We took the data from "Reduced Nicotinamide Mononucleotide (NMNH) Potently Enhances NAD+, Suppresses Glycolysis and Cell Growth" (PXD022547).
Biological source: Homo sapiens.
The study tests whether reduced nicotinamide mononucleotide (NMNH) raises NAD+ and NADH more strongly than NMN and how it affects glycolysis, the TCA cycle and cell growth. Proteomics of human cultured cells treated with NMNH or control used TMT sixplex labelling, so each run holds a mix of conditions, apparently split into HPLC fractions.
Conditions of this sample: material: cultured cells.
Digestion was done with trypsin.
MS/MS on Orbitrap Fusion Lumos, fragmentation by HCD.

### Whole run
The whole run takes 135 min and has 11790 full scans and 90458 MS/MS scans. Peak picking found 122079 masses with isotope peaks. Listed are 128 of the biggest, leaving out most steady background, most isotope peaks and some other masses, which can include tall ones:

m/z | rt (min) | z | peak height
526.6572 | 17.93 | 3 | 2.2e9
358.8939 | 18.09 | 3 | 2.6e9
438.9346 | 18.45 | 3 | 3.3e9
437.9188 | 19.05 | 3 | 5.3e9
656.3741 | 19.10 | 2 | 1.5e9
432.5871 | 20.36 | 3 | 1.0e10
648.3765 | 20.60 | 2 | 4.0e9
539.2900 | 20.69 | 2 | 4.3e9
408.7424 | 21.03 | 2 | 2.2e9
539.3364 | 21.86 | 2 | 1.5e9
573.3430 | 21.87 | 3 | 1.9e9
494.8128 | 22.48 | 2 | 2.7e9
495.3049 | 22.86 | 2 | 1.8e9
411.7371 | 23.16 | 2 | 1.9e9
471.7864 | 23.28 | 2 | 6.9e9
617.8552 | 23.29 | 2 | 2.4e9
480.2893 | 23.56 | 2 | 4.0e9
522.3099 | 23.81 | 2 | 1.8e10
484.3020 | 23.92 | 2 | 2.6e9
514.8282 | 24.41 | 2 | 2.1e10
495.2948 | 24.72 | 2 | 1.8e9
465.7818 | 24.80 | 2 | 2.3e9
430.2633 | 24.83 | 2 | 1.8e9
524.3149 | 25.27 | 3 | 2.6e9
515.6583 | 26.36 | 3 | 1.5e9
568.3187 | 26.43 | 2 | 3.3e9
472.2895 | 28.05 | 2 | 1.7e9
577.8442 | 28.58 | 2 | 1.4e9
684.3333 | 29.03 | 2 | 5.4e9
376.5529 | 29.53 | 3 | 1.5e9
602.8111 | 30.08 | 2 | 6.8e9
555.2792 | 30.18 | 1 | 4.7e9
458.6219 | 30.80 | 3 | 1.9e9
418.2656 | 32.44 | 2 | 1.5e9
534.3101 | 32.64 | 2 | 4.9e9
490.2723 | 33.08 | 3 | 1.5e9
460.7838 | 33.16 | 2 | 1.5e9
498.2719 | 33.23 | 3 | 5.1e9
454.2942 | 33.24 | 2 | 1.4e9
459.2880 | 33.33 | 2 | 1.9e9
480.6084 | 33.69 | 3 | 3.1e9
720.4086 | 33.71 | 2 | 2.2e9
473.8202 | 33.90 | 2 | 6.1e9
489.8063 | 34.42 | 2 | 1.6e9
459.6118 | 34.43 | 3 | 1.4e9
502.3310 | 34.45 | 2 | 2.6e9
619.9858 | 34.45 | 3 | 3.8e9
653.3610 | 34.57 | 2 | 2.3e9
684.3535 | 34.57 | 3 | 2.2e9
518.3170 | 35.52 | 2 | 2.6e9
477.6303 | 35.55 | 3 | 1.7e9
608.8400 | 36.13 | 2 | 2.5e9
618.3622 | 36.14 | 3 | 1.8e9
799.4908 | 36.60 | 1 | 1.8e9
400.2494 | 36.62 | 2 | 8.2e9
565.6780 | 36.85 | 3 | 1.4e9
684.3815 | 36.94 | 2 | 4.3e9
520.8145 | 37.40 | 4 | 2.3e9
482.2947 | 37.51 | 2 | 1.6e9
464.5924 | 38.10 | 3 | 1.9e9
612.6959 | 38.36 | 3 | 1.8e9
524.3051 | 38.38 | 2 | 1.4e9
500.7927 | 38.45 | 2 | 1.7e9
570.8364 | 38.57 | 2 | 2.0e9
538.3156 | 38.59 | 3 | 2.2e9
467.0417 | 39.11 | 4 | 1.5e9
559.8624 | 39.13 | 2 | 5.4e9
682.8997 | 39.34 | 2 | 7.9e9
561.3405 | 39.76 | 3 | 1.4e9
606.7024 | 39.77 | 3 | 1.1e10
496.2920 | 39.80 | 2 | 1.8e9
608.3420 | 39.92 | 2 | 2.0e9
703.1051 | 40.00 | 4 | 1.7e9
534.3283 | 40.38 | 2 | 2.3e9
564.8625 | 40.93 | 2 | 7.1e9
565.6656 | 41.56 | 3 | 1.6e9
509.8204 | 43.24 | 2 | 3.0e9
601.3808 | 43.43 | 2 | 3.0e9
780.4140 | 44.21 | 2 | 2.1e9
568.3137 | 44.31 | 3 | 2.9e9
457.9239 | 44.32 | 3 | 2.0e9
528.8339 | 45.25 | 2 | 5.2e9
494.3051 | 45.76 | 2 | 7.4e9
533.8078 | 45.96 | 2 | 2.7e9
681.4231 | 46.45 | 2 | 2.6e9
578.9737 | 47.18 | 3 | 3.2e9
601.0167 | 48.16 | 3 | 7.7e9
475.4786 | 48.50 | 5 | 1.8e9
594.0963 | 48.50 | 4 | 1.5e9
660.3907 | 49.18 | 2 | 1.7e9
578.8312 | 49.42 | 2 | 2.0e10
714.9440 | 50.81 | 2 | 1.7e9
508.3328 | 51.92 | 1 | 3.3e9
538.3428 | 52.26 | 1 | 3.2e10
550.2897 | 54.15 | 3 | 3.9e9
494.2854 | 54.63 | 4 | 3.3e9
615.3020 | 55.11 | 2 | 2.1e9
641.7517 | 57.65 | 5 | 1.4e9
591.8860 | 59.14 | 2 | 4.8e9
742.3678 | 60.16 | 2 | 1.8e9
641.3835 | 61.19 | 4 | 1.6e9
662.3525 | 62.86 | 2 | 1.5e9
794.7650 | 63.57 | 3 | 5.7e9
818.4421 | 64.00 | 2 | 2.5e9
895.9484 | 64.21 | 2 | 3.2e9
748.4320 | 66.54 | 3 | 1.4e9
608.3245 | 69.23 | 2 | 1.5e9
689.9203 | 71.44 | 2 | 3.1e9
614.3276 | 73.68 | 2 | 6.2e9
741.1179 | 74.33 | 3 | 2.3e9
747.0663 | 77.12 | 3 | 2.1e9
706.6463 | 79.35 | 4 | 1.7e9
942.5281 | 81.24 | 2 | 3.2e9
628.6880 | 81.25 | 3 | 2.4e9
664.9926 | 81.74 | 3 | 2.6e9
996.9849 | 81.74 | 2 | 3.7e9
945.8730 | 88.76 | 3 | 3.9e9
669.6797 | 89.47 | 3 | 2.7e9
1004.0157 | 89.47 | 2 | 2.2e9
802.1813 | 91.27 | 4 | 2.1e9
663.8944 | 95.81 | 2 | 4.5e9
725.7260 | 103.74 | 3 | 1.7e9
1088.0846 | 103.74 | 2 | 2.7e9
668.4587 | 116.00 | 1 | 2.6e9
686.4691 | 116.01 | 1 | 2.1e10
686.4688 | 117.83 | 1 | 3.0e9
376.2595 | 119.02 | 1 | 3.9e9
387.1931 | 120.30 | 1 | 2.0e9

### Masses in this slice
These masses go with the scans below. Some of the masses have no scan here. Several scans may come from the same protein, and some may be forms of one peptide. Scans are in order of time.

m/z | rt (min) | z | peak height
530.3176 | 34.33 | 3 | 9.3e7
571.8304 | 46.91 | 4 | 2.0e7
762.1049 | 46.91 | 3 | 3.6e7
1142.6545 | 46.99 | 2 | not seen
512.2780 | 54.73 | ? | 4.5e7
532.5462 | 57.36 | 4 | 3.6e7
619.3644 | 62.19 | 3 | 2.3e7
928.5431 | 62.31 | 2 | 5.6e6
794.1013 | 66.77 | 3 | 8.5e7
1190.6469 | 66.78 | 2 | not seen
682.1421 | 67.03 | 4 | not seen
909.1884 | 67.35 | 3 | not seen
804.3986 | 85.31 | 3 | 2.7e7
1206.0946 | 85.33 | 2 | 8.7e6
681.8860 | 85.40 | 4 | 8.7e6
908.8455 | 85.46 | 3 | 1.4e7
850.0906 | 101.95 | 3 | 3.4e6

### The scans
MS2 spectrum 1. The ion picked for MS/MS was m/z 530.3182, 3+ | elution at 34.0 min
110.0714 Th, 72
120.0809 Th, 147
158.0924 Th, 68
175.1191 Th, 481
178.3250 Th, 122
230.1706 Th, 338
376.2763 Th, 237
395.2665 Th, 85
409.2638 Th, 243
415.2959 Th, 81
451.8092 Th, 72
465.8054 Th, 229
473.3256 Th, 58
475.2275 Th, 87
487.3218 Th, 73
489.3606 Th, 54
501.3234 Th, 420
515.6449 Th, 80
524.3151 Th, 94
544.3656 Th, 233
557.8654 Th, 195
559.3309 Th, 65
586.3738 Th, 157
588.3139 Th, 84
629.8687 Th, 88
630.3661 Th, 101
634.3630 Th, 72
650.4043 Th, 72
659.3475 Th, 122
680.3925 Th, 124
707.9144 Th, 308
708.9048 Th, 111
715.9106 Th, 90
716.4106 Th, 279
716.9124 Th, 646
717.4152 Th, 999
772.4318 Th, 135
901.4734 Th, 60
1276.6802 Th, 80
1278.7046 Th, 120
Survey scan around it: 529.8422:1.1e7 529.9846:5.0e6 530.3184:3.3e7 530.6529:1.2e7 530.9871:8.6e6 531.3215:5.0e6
Marked peaks: 175.1191 is y1 +R | 475.2275 is y4 +GQD | 588.3139 is y5 +L | 659.3475 is y6 +A | 772.4318 is y7 +L | 901.4734 is y8 +E | 629.8687 is y9(2+) +K[+229.1629] | 409.2638 is b3(2+) +[+229.1629]-TK[+229.1629]E | 465.8054 is b4(2+) +L | 501.3234 is b5(2+) +A | 557.8654 is b6(2+) +L | 586.3738 is b7(2+) +G | 650.4043 is b8(2+) +Q | 707.9144 is b9(2+) +D | 158.0924 is y1-NH3 | 524.3151 is precursor-H2O(3+) | 230.1706 is cleaved tag | 630.3661 is y9(2+) M+1
Proposed sequence: [+229.1629]-TK[+229.1629]ELALGQDR (prob. 99%)

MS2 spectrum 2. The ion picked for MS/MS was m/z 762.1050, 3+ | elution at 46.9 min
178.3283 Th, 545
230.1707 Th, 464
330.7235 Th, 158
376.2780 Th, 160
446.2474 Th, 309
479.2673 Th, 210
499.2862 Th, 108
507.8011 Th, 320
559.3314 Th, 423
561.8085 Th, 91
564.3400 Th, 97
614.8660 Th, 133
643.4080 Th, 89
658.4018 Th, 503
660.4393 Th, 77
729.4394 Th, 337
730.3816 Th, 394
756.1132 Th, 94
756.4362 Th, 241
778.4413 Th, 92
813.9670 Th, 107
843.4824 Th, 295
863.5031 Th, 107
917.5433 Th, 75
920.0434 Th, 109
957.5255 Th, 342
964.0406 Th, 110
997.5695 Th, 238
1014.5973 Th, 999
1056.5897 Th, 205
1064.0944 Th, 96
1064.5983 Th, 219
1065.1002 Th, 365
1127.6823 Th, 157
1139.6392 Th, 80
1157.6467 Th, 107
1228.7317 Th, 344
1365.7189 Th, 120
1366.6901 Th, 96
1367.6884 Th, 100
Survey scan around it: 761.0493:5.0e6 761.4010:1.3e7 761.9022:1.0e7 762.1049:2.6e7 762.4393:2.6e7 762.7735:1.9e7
Marked peaks: 376.2780 is y1 +K[+229.1629] | 660.4393 is y3 +QR | 330.7235 is y3(2+) | 917.5433 is y6 +AGE | 1014.5973 is y7 +P | 507.8011 is y7(2+) | 1127.6823 is y8 +L | 564.3400 is y8(2+) | 1228.7317 is y9 +T | 614.8660 is y9(2+) | 778.4413 is y12(2+) +NNV | 813.9670 is y13(2+) +A | 863.5031 is y14(2+) +V | 920.0434 is y15(2+) +L | 446.2474 is b2 +[+229.1629]-SE | 559.3314 is b3 +L | 658.4018 is b4 +V | 729.4394 is b5 +A | 843.4824 is b6 +N | 957.5255 is b7 +N | 1056.5897 is b8 +V | 1157.6467 is b9 +T | 643.4080 is y3-NH3 | 997.5695 is y7-NH3 | 499.2862 is y7-NH3(2+) | 1139.6392 is b9-H2O | 756.1132 is precursor-H2O(3+) | 756.4362 is precursor-NH3(3+) | 230.1707 is cleaved tag
Proposed sequence: [+229.1629]-SELVANNVTLPAGEQRK[+229.1629] (prob. 99%)

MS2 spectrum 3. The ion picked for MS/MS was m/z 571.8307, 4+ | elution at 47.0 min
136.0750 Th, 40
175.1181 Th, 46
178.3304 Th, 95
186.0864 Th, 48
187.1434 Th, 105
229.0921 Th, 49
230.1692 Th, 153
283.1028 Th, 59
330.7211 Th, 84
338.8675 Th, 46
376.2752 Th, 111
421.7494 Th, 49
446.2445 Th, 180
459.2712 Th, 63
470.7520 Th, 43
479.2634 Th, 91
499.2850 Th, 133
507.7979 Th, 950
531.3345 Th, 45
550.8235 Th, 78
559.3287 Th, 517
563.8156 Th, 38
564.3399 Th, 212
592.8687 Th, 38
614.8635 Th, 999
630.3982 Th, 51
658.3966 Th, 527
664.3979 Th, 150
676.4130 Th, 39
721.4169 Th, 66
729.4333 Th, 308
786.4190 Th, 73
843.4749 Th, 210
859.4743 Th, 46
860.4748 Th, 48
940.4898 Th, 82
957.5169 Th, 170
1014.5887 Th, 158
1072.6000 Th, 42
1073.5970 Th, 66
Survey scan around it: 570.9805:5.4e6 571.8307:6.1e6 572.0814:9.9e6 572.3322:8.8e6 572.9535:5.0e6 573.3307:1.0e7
Same neutral mass as scan 2, at another charge and at about the same time. The peaks in common include that scan's b6, b7, y1, y3(2+), y7, y7(2+), y8(2+) and y9(2+).
Marked peaks: 376.2752 is y1 +K[+229.1629] | 330.7211 is y3(2+) +QR | 459.2712 is y6(2+) +AGE | 1014.5887 is y7 +P | 507.7979 is y7(2+) | 338.8675 is y7(3+) | 564.3399 is y8(2+) +L | 614.8635 is y9(2+) +T | 664.3979 is y10(2+) +V | 721.4169 is y11(2+) +N | 446.2445 is b2 +[+229.1629]-SE | 559.3287 is b3 +L | 658.3966 is b4 +V | 729.4333 is b5 +A | 843.4749 is b6 +N | 957.5169 is b7 +N | 499.2850 is y7-NH3(2+) | 940.4898 is b7-NH3 | 531.3345 is a3 | 630.3982 is a4 | 186.0864 is internal-AN | 229.0921 is internal-NN | 230.1692 is cleaved tag
Proposed sequence: [+229.1629]-SELVANNVTLPAGEQRK[+229.1629] (prob. 99%)

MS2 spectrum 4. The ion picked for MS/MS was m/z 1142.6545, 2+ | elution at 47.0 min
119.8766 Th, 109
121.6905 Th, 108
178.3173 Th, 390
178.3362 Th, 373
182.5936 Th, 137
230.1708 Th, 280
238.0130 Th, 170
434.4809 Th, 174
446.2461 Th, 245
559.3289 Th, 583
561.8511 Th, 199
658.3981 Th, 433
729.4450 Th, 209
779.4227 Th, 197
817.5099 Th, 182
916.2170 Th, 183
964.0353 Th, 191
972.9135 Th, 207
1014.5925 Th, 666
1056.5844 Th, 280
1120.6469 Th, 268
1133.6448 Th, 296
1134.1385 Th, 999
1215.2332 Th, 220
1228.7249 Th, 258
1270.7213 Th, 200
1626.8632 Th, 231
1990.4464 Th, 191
The same neutral mass as scan 3, in a different charge state and at about the same time. The peaks in common include scan 3's b2, b3, b4 and y7.
Marked peaks: 1014.5925 is y7 | 1228.7249 is y9 +TL | 446.2461 is b2 +[+229.1629]-SE | 559.3289 is b3 +L | 658.3981 is b4 +V | 1056.5844 is b8 | 1270.7213 is b10 +TL | 1133.6448 is precursor-H2O(2+) | 1134.1385 is precursor-NH3(2+) | 230.1708 is cleaved tag
Proposed sequence: [+229.1629]-SELVANNVTLPAGEQRK[+229.1629] (prob. 90%)

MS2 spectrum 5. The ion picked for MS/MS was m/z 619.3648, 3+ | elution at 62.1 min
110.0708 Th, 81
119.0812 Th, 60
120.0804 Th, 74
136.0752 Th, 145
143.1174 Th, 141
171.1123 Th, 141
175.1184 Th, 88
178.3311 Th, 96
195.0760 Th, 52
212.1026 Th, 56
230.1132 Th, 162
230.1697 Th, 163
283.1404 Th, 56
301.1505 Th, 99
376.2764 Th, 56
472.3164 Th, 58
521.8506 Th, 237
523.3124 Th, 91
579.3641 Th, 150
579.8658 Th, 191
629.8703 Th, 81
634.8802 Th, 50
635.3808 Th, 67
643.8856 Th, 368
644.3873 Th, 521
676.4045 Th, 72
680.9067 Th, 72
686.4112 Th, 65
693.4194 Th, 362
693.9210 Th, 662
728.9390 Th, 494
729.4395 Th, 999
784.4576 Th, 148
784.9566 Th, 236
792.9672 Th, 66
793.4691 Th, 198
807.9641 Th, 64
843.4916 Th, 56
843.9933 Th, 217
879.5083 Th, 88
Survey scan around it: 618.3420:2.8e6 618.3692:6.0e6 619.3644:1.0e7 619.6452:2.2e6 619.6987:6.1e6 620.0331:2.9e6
Marked peaks: 175.1184 is y1 +R | 472.3164 is y6(2+) | 521.8506 is y7(2+) +V | 579.3641 is y8(2+) +D | 643.8856 is y9(2+) +E | 693.4194 is y10(2+) +V | 728.9390 is y11(2+) +A | 792.9672 is y12(2+) +Q | 843.4916 is y13(2+) +T | 171.1123 is b2 +VA | 634.8802 is y9-H2O(2+) | 784.4576 is y12-NH3(2+) | 143.1174 is a2 | 283.1404 is internal-ATQ-H2O | 301.1505 is internal-ATQ | 230.1697 is cleaved tag | 579.8658 is y8(2+) M+1 | 635.3808 is y9-H2O(2+) M+1 | 644.3873 is y9(2+) M+1 | 784.9566 is y12-NH3(2+) M+1
Proposed sequence: VATQAVEDVLNIAK[+229.1629]R (prob. 99%)

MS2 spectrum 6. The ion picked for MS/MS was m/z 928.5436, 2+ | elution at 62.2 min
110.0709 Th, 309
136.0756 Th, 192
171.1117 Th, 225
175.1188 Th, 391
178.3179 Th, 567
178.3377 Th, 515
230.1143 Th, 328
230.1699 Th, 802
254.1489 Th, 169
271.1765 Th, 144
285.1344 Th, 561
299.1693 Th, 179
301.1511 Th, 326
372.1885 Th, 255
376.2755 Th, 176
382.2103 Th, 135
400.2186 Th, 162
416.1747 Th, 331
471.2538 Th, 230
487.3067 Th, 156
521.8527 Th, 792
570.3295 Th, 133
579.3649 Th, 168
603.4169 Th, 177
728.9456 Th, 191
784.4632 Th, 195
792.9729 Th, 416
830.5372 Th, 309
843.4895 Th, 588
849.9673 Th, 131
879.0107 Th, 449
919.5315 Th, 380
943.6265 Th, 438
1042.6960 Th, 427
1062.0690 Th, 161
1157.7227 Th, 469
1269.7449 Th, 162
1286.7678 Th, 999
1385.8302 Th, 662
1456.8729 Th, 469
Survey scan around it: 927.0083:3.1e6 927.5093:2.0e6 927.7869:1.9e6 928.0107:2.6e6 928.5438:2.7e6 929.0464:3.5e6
Same neutral mass as scan 5, in a different charge state and at about the same time. Shared peaks include that scan's b2, y1, y7(2+), y8(2+), y11(2+), y12(2+) and y13(2+).
Marked peaks: 175.1188 is y1 +R | 603.4169 is y3 +AK[+229.1629] | 830.5372 is y5 +NI | 943.6265 is y6 +L | 1042.6960 is y7 +V | 521.8527 is y7(2+) | 1157.7227 is y8 +D | 579.3649 is y8(2+) | 1286.7678 is y9 +E | 1385.8302 is y10 +V | 1456.8729 is y11 +A | 728.9456 is y11(2+) | 792.9729 is y12(2+) +Q | 843.4895 is y13(2+) +T | 879.0107 is y14(2+) +A | 171.1117 is b2 +VA | 400.2186 is b4 +TQ | 471.2538 is b5 +A | 570.3295 is b6 +V | 1269.7449 is y9-NH3 | 784.4632 is y12-NH3(2+) | 254.1489 is b3-H2O | 382.2103 is b4-H2O | 919.5315 is precursor-H2O(2+) | 230.1143 is internal-TQ | 299.1693 is internal-QAV | 301.1511 is internal-ATQ | 372.1885 is internal-ATQA | 230.1699 is cleaved tag
Proposed sequence: VATQAVEDVLNIAK[+229.1629]R (prob. 99%)

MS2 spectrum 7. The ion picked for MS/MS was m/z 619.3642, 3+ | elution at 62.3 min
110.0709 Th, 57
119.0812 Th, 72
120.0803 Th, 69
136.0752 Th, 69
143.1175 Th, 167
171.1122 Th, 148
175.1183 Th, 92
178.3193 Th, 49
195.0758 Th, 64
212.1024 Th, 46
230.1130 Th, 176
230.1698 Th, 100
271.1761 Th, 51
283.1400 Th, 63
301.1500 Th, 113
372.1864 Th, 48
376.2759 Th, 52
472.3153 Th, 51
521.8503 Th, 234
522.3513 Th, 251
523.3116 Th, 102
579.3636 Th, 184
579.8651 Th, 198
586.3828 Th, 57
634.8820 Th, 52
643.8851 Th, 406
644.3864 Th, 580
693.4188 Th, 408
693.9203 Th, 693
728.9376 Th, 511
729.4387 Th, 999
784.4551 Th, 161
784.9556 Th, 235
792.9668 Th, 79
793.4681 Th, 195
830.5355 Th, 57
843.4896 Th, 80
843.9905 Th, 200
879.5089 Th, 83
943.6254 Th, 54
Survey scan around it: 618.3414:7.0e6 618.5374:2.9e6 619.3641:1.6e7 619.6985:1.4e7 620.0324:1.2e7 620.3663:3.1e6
Same precursor as scan 5 and at about the same time. Shared peaks include scan 5's y6(2+), y7(2+), y8(2+), y9(2+), y10(2+), y11(2+), y12(2+) and y13(2+).
Marked peaks: 175.1183 is y1 +R | 830.5355 is y5 | 943.6254 is y6 +L | 472.3153 is y6(2+) | 521.8503 is y7(2+) +V | 579.3636 is y8(2+) +D | 643.8851 is y9(2+) +E | 693.4188 is y10(2+) +V | 728.9376 is y11(2+) +A | 792.9668 is y12(2+) +Q | 843.4896 is y13(2+) +T | 171.1122 is b2 +VA | 586.3828 is y3-NH3 | 634.8820 is y9-H2O(2+) | 784.4551 is y12-NH3(2+) | 143.1175 is a2 | 283.1400 is internal-ATQ-H2O | 301.1500 is internal-ATQ | 372.1864 is internal-ATQA | 230.1698 is cleaved tag | 522.3513 is y7(2+) M+1 | 579.8651 is y8(2+) M+1 | 644.3864 is y9(2+) M+1 | 784.9556 is y12-NH3(2+) M+1
Proposed sequence: VATQAVEDVLNIAK[+229.1629]R (prob. 99%)

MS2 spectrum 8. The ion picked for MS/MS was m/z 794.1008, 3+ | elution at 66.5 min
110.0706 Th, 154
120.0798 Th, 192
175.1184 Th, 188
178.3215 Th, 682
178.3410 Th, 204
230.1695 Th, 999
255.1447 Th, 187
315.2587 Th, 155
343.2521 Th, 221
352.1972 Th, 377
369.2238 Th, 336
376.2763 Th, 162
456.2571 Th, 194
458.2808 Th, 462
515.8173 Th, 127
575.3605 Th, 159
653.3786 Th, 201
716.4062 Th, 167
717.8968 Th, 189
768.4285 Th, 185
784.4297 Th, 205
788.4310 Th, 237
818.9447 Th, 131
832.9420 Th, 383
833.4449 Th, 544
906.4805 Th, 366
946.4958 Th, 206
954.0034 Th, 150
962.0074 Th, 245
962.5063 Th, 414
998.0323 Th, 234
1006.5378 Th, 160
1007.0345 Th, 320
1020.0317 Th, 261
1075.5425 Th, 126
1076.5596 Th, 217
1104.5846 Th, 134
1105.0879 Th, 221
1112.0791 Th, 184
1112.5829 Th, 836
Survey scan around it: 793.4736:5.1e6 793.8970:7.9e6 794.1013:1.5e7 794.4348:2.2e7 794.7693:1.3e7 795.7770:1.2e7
Marked peaks: 175.1184 is y1 +R | 369.2238 is y3 +PP | 456.2571 is y4 +S | 716.4062 is y6 +FL | 946.4958 is y8 +TE | 1075.5425 is y9 +E | 962.0074 is y14(2+) | 343.2521 is b1 +[+229.1629]-I | 458.2808 is b2 +D | 515.8173 is b5(2+) +QSK[+229.1629] | 653.3786 is b7(2+) +FQ | 717.8968 is b8(2+) +E | 768.4285 is b9(2+) +T | 832.9420 is b10(2+) +E | 906.4805 is b11(2+) +F | 1006.5378 is b13(2+) +LS | 255.1447 is y2-NH3 | 352.1972 is y3-NH3 | 954.0034 is b12-H2O(2+) | 998.0323 is b13-NH3(2+) | 315.2587 is a1 | 788.4310 is precursor-NH3(3+) | 120.0798 is imm(F) | 230.1695 is cleaved tag | 833.4449 is b10(2+) M+1 | 962.5063 is y14(2+) M+1 | 1007.0345 is b13(2+) M+1
Proposed sequence: [+229.1629]-IDQSK[+229.1629]FQETEFLSPPR (prob. 99%)

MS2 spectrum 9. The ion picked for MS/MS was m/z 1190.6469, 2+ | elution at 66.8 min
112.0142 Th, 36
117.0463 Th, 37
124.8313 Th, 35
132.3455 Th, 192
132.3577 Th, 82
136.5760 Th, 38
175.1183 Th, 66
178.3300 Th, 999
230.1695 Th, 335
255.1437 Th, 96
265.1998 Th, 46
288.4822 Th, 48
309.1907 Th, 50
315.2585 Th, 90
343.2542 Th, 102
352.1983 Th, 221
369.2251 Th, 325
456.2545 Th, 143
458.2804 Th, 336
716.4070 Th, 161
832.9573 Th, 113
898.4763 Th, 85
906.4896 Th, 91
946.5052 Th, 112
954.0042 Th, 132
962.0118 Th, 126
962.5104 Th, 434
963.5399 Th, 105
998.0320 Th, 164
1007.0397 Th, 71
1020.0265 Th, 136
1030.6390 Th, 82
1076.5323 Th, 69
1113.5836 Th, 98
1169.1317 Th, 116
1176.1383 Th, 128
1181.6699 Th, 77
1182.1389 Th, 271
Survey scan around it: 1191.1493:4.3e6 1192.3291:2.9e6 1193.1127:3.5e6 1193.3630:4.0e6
Same neutral mass as scan 8, in a different charge state and at about the same time. Shared peaks include scan 8's b10(2+), b11(2+), y1, y3, y4, y6, y8 and y14(2+).
Marked peaks: 175.1183 is y1 +R | 369.2251 is y3 +PP | 456.2545 is y4 +S | 716.4070 is y6 +FL | 946.5052 is y8 +TE | 962.0118 is y14(2+) | 343.2542 is b1 +[+229.1629]-I | 458.2804 is b2 +D | 1030.6390 is b5 +QSK[+229.1629] | 832.9573 is b10(2+) | 906.4896 is b11(2+) +F | 255.1437 is y2-NH3 | 352.1983 is y3-NH3 | 954.0042 is b12-H2O(2+) | 998.0320 is b13-NH3(2+) | 315.2585 is a1 | 1182.1389 is precursor-NH3(2+) | 230.1695 is cleaved tag
Proposed sequence: [+229.1629]-IDQSK[+229.1629]FQETEFLSPPR (prob. 99%)

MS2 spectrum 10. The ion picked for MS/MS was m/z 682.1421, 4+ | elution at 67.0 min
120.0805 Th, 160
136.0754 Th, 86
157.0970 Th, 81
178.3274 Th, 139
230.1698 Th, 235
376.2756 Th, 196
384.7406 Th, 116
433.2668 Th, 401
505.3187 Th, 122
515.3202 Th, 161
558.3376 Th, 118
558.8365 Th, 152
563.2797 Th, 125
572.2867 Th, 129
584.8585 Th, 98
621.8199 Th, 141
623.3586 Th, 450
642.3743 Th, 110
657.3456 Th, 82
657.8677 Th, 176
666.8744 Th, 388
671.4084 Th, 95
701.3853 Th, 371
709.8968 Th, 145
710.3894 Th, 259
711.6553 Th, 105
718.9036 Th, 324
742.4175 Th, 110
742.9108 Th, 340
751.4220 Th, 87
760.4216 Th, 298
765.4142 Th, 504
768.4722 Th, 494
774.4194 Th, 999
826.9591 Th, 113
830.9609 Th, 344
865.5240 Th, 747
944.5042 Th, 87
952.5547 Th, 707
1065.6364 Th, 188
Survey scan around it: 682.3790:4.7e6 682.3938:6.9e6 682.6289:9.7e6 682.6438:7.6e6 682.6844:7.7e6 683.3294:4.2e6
Marked peaks: 558.3376 is y5 | 768.4722 is y7 +PL | 384.7406 is y7(2+) | 865.5240 is y8 +P | 433.2668 is y8(2+) | 952.5547 is y9 +S | 1065.6364 is y10 +I | 515.3202 is b5(2+) | 558.8365 is b6(2+) +S | 623.3586 is b7(2+) +E | 666.8744 is b8(2+) +S | 710.3894 is b9(2+) +S | 774.4194 is b10(2+) +Q | 830.9609 is b11(2+) +L | 657.8677 is b8-H2O(2+) | 701.3853 is b9-H2O(2+) | 765.4142 is b10-H2O(2+) | 230.1698 is cleaved tag
Proposed sequence: [+229.1629]-K[+229.1629]ALEESESSQLISPPLAQAIR (prob. 99%)

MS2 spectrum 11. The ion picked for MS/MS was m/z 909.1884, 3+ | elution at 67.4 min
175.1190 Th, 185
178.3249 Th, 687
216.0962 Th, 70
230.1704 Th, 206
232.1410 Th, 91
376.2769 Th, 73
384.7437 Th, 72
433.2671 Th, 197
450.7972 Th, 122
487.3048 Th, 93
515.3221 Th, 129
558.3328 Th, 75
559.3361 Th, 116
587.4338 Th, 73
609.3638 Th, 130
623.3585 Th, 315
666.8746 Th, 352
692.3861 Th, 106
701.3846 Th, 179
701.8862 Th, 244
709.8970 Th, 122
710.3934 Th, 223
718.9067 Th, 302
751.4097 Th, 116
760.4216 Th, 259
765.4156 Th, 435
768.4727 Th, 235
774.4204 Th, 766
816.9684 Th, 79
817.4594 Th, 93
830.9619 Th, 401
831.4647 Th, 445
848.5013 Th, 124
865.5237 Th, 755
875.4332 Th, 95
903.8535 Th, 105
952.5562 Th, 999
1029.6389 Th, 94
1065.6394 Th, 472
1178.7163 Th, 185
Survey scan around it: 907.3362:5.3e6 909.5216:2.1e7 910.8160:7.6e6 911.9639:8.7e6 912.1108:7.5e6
The same neutral mass as scan 10, at another charge and at about the same time. Shared peaks include scan 10's b11(2+), y5, y7, y7(2+), y8, y8(2+), y9 and y10.
Marked peaks: 175.1190 is y1 +R | 487.3048 is y4 +QAI | 558.3328 is y5 +A | 768.4727 is y7 +PL | 384.7437 is y7(2+) | 865.5237 is y8 +P | 433.2671 is y8(2+) | 952.5562 is y9 +S | 1065.6394 is y10 +I | 1178.7163 is y11 +L | 587.4338 is b1 +[+229.1629]-K[+229.1629] | 450.7972 is b4(2+) +ALE | 1029.6389 is b5 +E | 515.3221 is b5(2+) | 623.3585 is b7(2+) +SE | 666.8746 is b8(2+) +S | 710.3934 is b9(2+) +S | 774.4204 is b10(2+) +Q | 830.9619 is b11(2+) +L | 848.5013 is y8-NH3 | 701.3846 is b9-H2O(2+) | 701.8862 is b9-NH3(2+) | 765.4156 is b10-H2O(2+) | 216.0962 is internal-SQ | 230.1704 is cleaved tag | 831.4647 is b11(2+) M+1
Proposed sequence: [+229.1629]-K[+229.1629]ALEESESSQLISPPLAQAIR (prob. 99%)

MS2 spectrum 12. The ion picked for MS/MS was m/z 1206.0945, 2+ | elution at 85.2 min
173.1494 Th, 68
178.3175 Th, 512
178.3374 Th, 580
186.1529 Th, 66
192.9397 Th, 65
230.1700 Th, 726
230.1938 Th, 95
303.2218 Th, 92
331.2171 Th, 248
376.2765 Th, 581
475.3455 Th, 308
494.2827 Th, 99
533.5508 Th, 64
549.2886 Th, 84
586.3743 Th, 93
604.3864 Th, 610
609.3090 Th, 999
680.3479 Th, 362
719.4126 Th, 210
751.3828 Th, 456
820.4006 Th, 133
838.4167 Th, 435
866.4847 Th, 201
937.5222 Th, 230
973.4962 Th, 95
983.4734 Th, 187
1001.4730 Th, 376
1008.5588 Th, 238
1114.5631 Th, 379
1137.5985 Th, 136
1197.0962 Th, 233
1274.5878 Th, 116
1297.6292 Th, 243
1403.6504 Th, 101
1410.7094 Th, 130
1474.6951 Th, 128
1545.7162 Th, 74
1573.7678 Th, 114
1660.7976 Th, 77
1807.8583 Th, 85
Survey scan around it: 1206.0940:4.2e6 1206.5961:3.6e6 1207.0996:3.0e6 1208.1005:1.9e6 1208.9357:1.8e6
Marked peaks: 376.2765 is y1 +K[+229.1629] | 475.3455 is y2 +V | 604.3864 is y3 +E | 719.4126 is y4 +D | 866.4847 is y5 +F | 937.5222 is y6 +A | 1008.5588 is y7 +A | 1137.5985 is y8 +E | 1297.6292 is y9 +C[+57.0215] | 1410.7094 is y10 +I | 1573.7678 is y11 +Y | 1660.7976 is y12 +S | 331.2171 is b1 +[+229.1629]-T | 494.2827 is b2 +Y | 609.3090 is b3 +D | 680.3479 is b4 +A | 751.3828 is b5 +A | 838.4167 is b6 +S | 1001.4730 is b7 +Y | 1114.5631 is b8 +I | 1274.5878 is b9 +C[+57.0215] | 1403.6504 is b10 +E | 1545.7162 is b12 +AA | 586.3743 is y3-H2O | 820.4006 is b6-H2O | 983.4734 is b7-H2O | 303.2218 is a1 | 1197.0962 is precursor-H2O(2+) | 230.1700 is cleaved tag
Proposed sequence: [+229.1629]-TYDAASYIC[+57.0215]EAAFDEVK[+229.1629] (prob. 99%)

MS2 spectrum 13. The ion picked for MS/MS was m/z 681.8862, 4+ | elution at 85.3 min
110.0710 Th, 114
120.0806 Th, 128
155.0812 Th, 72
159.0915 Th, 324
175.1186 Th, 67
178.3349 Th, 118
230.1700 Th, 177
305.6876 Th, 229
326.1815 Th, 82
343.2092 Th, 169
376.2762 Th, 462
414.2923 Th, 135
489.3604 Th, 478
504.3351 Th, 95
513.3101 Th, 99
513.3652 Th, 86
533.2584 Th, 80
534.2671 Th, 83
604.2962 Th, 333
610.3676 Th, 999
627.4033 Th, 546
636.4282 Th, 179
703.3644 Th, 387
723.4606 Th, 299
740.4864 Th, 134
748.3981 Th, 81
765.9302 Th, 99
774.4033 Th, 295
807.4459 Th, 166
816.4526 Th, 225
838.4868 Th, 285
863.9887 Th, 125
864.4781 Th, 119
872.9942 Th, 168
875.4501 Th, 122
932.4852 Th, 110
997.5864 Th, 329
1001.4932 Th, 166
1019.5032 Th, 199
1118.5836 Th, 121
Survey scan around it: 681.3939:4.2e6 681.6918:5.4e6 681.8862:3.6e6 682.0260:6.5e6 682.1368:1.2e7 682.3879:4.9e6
Marked peaks: 175.1186 is y1 +R | 343.2092 is y3 +PA | 513.3101 is y5 +GL | 610.3676 is y6 +P | 305.6876 is y6(2+) | 864.4781 is y17(2+) | 414.2923 is b2 +[+229.1629]-AL | 513.3652 is b3 +V | 627.4033 is b4 +N | 740.4864 is b5 +L | 997.5864 is b8 +AAD | 765.9302 is b13(2+) | 816.4526 is b14(2+) +T | 872.9942 is b15(2+) +L | 326.1815 is y3-NH3 | 723.4606 is b5-NH3 | 807.4459 is b14-H2O(2+) | 863.9887 is b15-H2O(2+) | 155.0812 is internal-PG | 534.2671 is internal-PGLHE | 110.0710 is imm(H) | 230.1700 is cleaved tag
Proposed sequence: [+229.1629]-ALVNLAADPGLHETLLAADPGLPAR (prob. 99%)

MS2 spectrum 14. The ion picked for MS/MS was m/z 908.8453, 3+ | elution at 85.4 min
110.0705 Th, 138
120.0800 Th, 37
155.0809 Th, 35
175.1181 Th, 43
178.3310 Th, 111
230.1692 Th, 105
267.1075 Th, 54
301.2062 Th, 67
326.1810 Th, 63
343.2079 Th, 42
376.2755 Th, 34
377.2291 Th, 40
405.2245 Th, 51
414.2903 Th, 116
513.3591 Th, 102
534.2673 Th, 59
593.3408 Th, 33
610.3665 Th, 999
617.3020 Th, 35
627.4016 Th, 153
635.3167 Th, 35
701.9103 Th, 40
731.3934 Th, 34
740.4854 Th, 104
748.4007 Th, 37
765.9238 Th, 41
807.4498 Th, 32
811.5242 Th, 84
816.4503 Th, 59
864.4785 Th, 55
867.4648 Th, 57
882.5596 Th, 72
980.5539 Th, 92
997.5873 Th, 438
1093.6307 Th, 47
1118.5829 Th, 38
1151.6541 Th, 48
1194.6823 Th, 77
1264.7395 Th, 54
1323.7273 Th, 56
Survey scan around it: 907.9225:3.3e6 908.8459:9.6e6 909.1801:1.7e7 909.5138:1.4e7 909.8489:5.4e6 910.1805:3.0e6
The same neutral mass as scan 13, in a different charge state and at about the same time. Shared peaks include that scan's b5, b8, b13(2+), b14(2+), y1, y3, y6 and y17(2+).
Marked peaks: 175.1181 is y1 +R | 343.2079 is y3 +PA | 610.3665 is y6 +PGL | 867.4648 is y9 +AAD | 980.5539 is y10 +L | 1093.6307 is y11 +L | 1194.6823 is y12 +T | 1323.7273 is y13 +E | 864.4785 is y17(2+) | 301.2062 is b1 +[+229.1629]-A | 414.2903 is b2 +L | 513.3591 is b3 +V | 627.4016 is b4 +N | 740.4854 is b5 +L | 811.5242 is b6 +A | 882.5596 is b7 +A | 997.5873 is b8 +D | 1151.6541 is b10 +PG | 1264.7395 is b11 +L | 765.9238 is b13(2+) +HE | 816.4503 is b14(2+) +T | 326.1810 is y3-NH3 | 593.3408 is y6-NH3 | 807.4498 is b14-H2O(2+) | 155.0809 is internal-PG | 267.1075 is internal-HE | 405.2245 is internal-PGLH | 534.2673 is internal-PGLHE | 635.3167 is internal-PGLHET | 110.0705 is imm(H) | 230.1692 is cleaved tag
Proposed sequence: [+229.1629]-ALVNLAADPGLHETLLAADPGLPAR (prob. 99%)

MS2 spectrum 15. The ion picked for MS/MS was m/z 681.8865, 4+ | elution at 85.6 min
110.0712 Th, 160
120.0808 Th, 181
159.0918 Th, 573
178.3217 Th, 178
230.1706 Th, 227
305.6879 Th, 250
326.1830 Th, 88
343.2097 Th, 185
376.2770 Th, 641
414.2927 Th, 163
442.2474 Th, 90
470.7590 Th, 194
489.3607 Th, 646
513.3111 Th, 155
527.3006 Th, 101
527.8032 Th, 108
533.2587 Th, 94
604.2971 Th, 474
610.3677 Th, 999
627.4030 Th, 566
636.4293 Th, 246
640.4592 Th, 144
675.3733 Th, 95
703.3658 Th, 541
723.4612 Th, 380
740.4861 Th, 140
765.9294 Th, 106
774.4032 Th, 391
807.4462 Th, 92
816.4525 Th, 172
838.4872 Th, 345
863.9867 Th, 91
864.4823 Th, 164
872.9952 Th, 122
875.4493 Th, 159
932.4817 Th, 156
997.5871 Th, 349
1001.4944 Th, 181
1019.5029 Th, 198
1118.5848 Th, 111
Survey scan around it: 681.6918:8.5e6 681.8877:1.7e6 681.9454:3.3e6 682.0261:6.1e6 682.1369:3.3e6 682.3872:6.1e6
Same precursor as scan 13 and at about the same time. Shared peaks include scan 13's b13(2+), b14(2+), b15(2+), y3, y5, y6, y6(2+) and y17(2+).
Marked peaks: 343.2097 is y3 +PAR | 513.3111 is y5 +GL | 610.3677 is y6 +P | 305.6879 is y6(2+) | 864.4823 is y17(2+) | 414.2927 is b2 +[+229.1629]-AL | 627.4030 is b4 +VN | 740.4861 is b5 +L | 997.5871 is b8 +AAD | 765.9294 is b13(2+) | 816.4525 is b14(2+) +T | 872.9952 is b15(2+) +L | 326.1830 is y3-NH3 | 723.4612 is b5-NH3 | 807.4462 is b14-H2O(2+) | 863.9867 is b15-H2O(2+) | 110.0712 is imm(H) | 230.1706 is cleaved tag
Proposed sequence: [+229.1629]-ALVNLAADPGLHETLLAADPGLPAR (prob. 90%)

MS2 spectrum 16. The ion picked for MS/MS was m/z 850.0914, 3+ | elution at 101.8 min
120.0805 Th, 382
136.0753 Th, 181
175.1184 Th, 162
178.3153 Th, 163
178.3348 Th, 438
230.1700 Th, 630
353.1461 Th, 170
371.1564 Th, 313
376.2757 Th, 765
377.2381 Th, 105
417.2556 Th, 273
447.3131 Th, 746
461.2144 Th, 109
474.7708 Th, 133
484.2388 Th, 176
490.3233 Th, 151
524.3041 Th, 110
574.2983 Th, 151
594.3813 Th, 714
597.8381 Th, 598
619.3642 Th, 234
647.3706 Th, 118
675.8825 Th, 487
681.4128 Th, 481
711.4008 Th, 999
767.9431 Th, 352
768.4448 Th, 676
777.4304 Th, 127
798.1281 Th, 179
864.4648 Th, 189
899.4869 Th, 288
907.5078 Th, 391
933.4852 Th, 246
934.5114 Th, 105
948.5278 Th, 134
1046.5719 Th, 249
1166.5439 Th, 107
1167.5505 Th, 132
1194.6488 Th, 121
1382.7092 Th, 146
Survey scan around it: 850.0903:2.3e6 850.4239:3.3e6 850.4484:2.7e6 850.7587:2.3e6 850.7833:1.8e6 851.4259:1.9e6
Marked peaks: 376.2757 is y1 +K[+229.1629] | 447.3131 is y2 +A | 594.3813 is y3 +F | 681.4128 is y4 +S | 768.4448 is y5 +S | 899.4869 is y6 +M | 1382.7092 is y11 | 1166.5439 is b11 | 371.1564 is internal-PGSE | 461.2144 is internal-AFQN | 484.2388 is internal-PGSEL | 120.0805 is imm(F) | 230.1700 is cleaved tag | 1167.5505 is b11 M+1
Proposed sequence: DSGSFVAFQNIPGSELMSSFAK[+229.1629] (prob. 90%)

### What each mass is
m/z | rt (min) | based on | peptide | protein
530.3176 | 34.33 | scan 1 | [+229.1629]-TK[+229.1629]ELALGQDR | DDT (or a close relative)
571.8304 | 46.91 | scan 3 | [+229.1629]-SELVANNVTLPAGEQRK[+229.1629] | TMPO
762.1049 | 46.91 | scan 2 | [+229.1629]-SELVANNVTLPAGEQRK[+229.1629] | TMPO
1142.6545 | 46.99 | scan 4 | [+229.1629]-SELVANNVTLPAGEQRK[+229.1629] | TMPO
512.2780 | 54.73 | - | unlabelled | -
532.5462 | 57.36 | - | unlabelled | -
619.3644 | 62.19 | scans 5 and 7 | VATQAVEDVLNIAK[+229.1629]R | NADK2
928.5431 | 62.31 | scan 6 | VATQAVEDVLNIAK[+229.1629]R | NADK2
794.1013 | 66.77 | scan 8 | [+229.1629]-IDQSK[+229.1629]FQETEFLSPPR | TMPO
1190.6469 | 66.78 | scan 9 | [+229.1629]-IDQSK[+229.1629]FQETEFLSPPR | TMPO
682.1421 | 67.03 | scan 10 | [+229.1629]-K[+229.1629]ALEESESSQLISPPLAQAIR | TMPO
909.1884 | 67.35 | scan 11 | [+229.1629]-K[+229.1629]ALEESESSQLISPPLAQAIR | TMPO
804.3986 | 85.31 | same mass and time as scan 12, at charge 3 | [+229.1629]-TYDAASYIC[+57.0215]EAAFDEVK[+229.1629] | TMPO
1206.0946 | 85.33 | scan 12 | [+229.1629]-TYDAASYIC[+57.0215]EAAFDEVK[+229.1629] | TMPO
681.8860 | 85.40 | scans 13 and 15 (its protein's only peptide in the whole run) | [+229.1629]-ALVNLAADPGLHETLLAADPGLPAR | HGH1 (rests on one peptide)
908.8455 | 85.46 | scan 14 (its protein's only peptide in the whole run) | [+229.1629]-ALVNLAADPGLHETLLAADPGLPAR | HGH1 (rests on one peptide)
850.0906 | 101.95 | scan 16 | DSGSFVAFQNIPGSELMSSFAK[+229.1629] | TMPO

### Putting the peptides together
- Scans 2, 3, 4, 8, 9, 10, 11, 12 and 16: 5 peptides of Lamina-associated polypeptide 2, isoform alpha (TMPO, P42166). These scans cover residues 18-34, 358-378, 412-427, 441-462 and 621-637 of its 694 residues.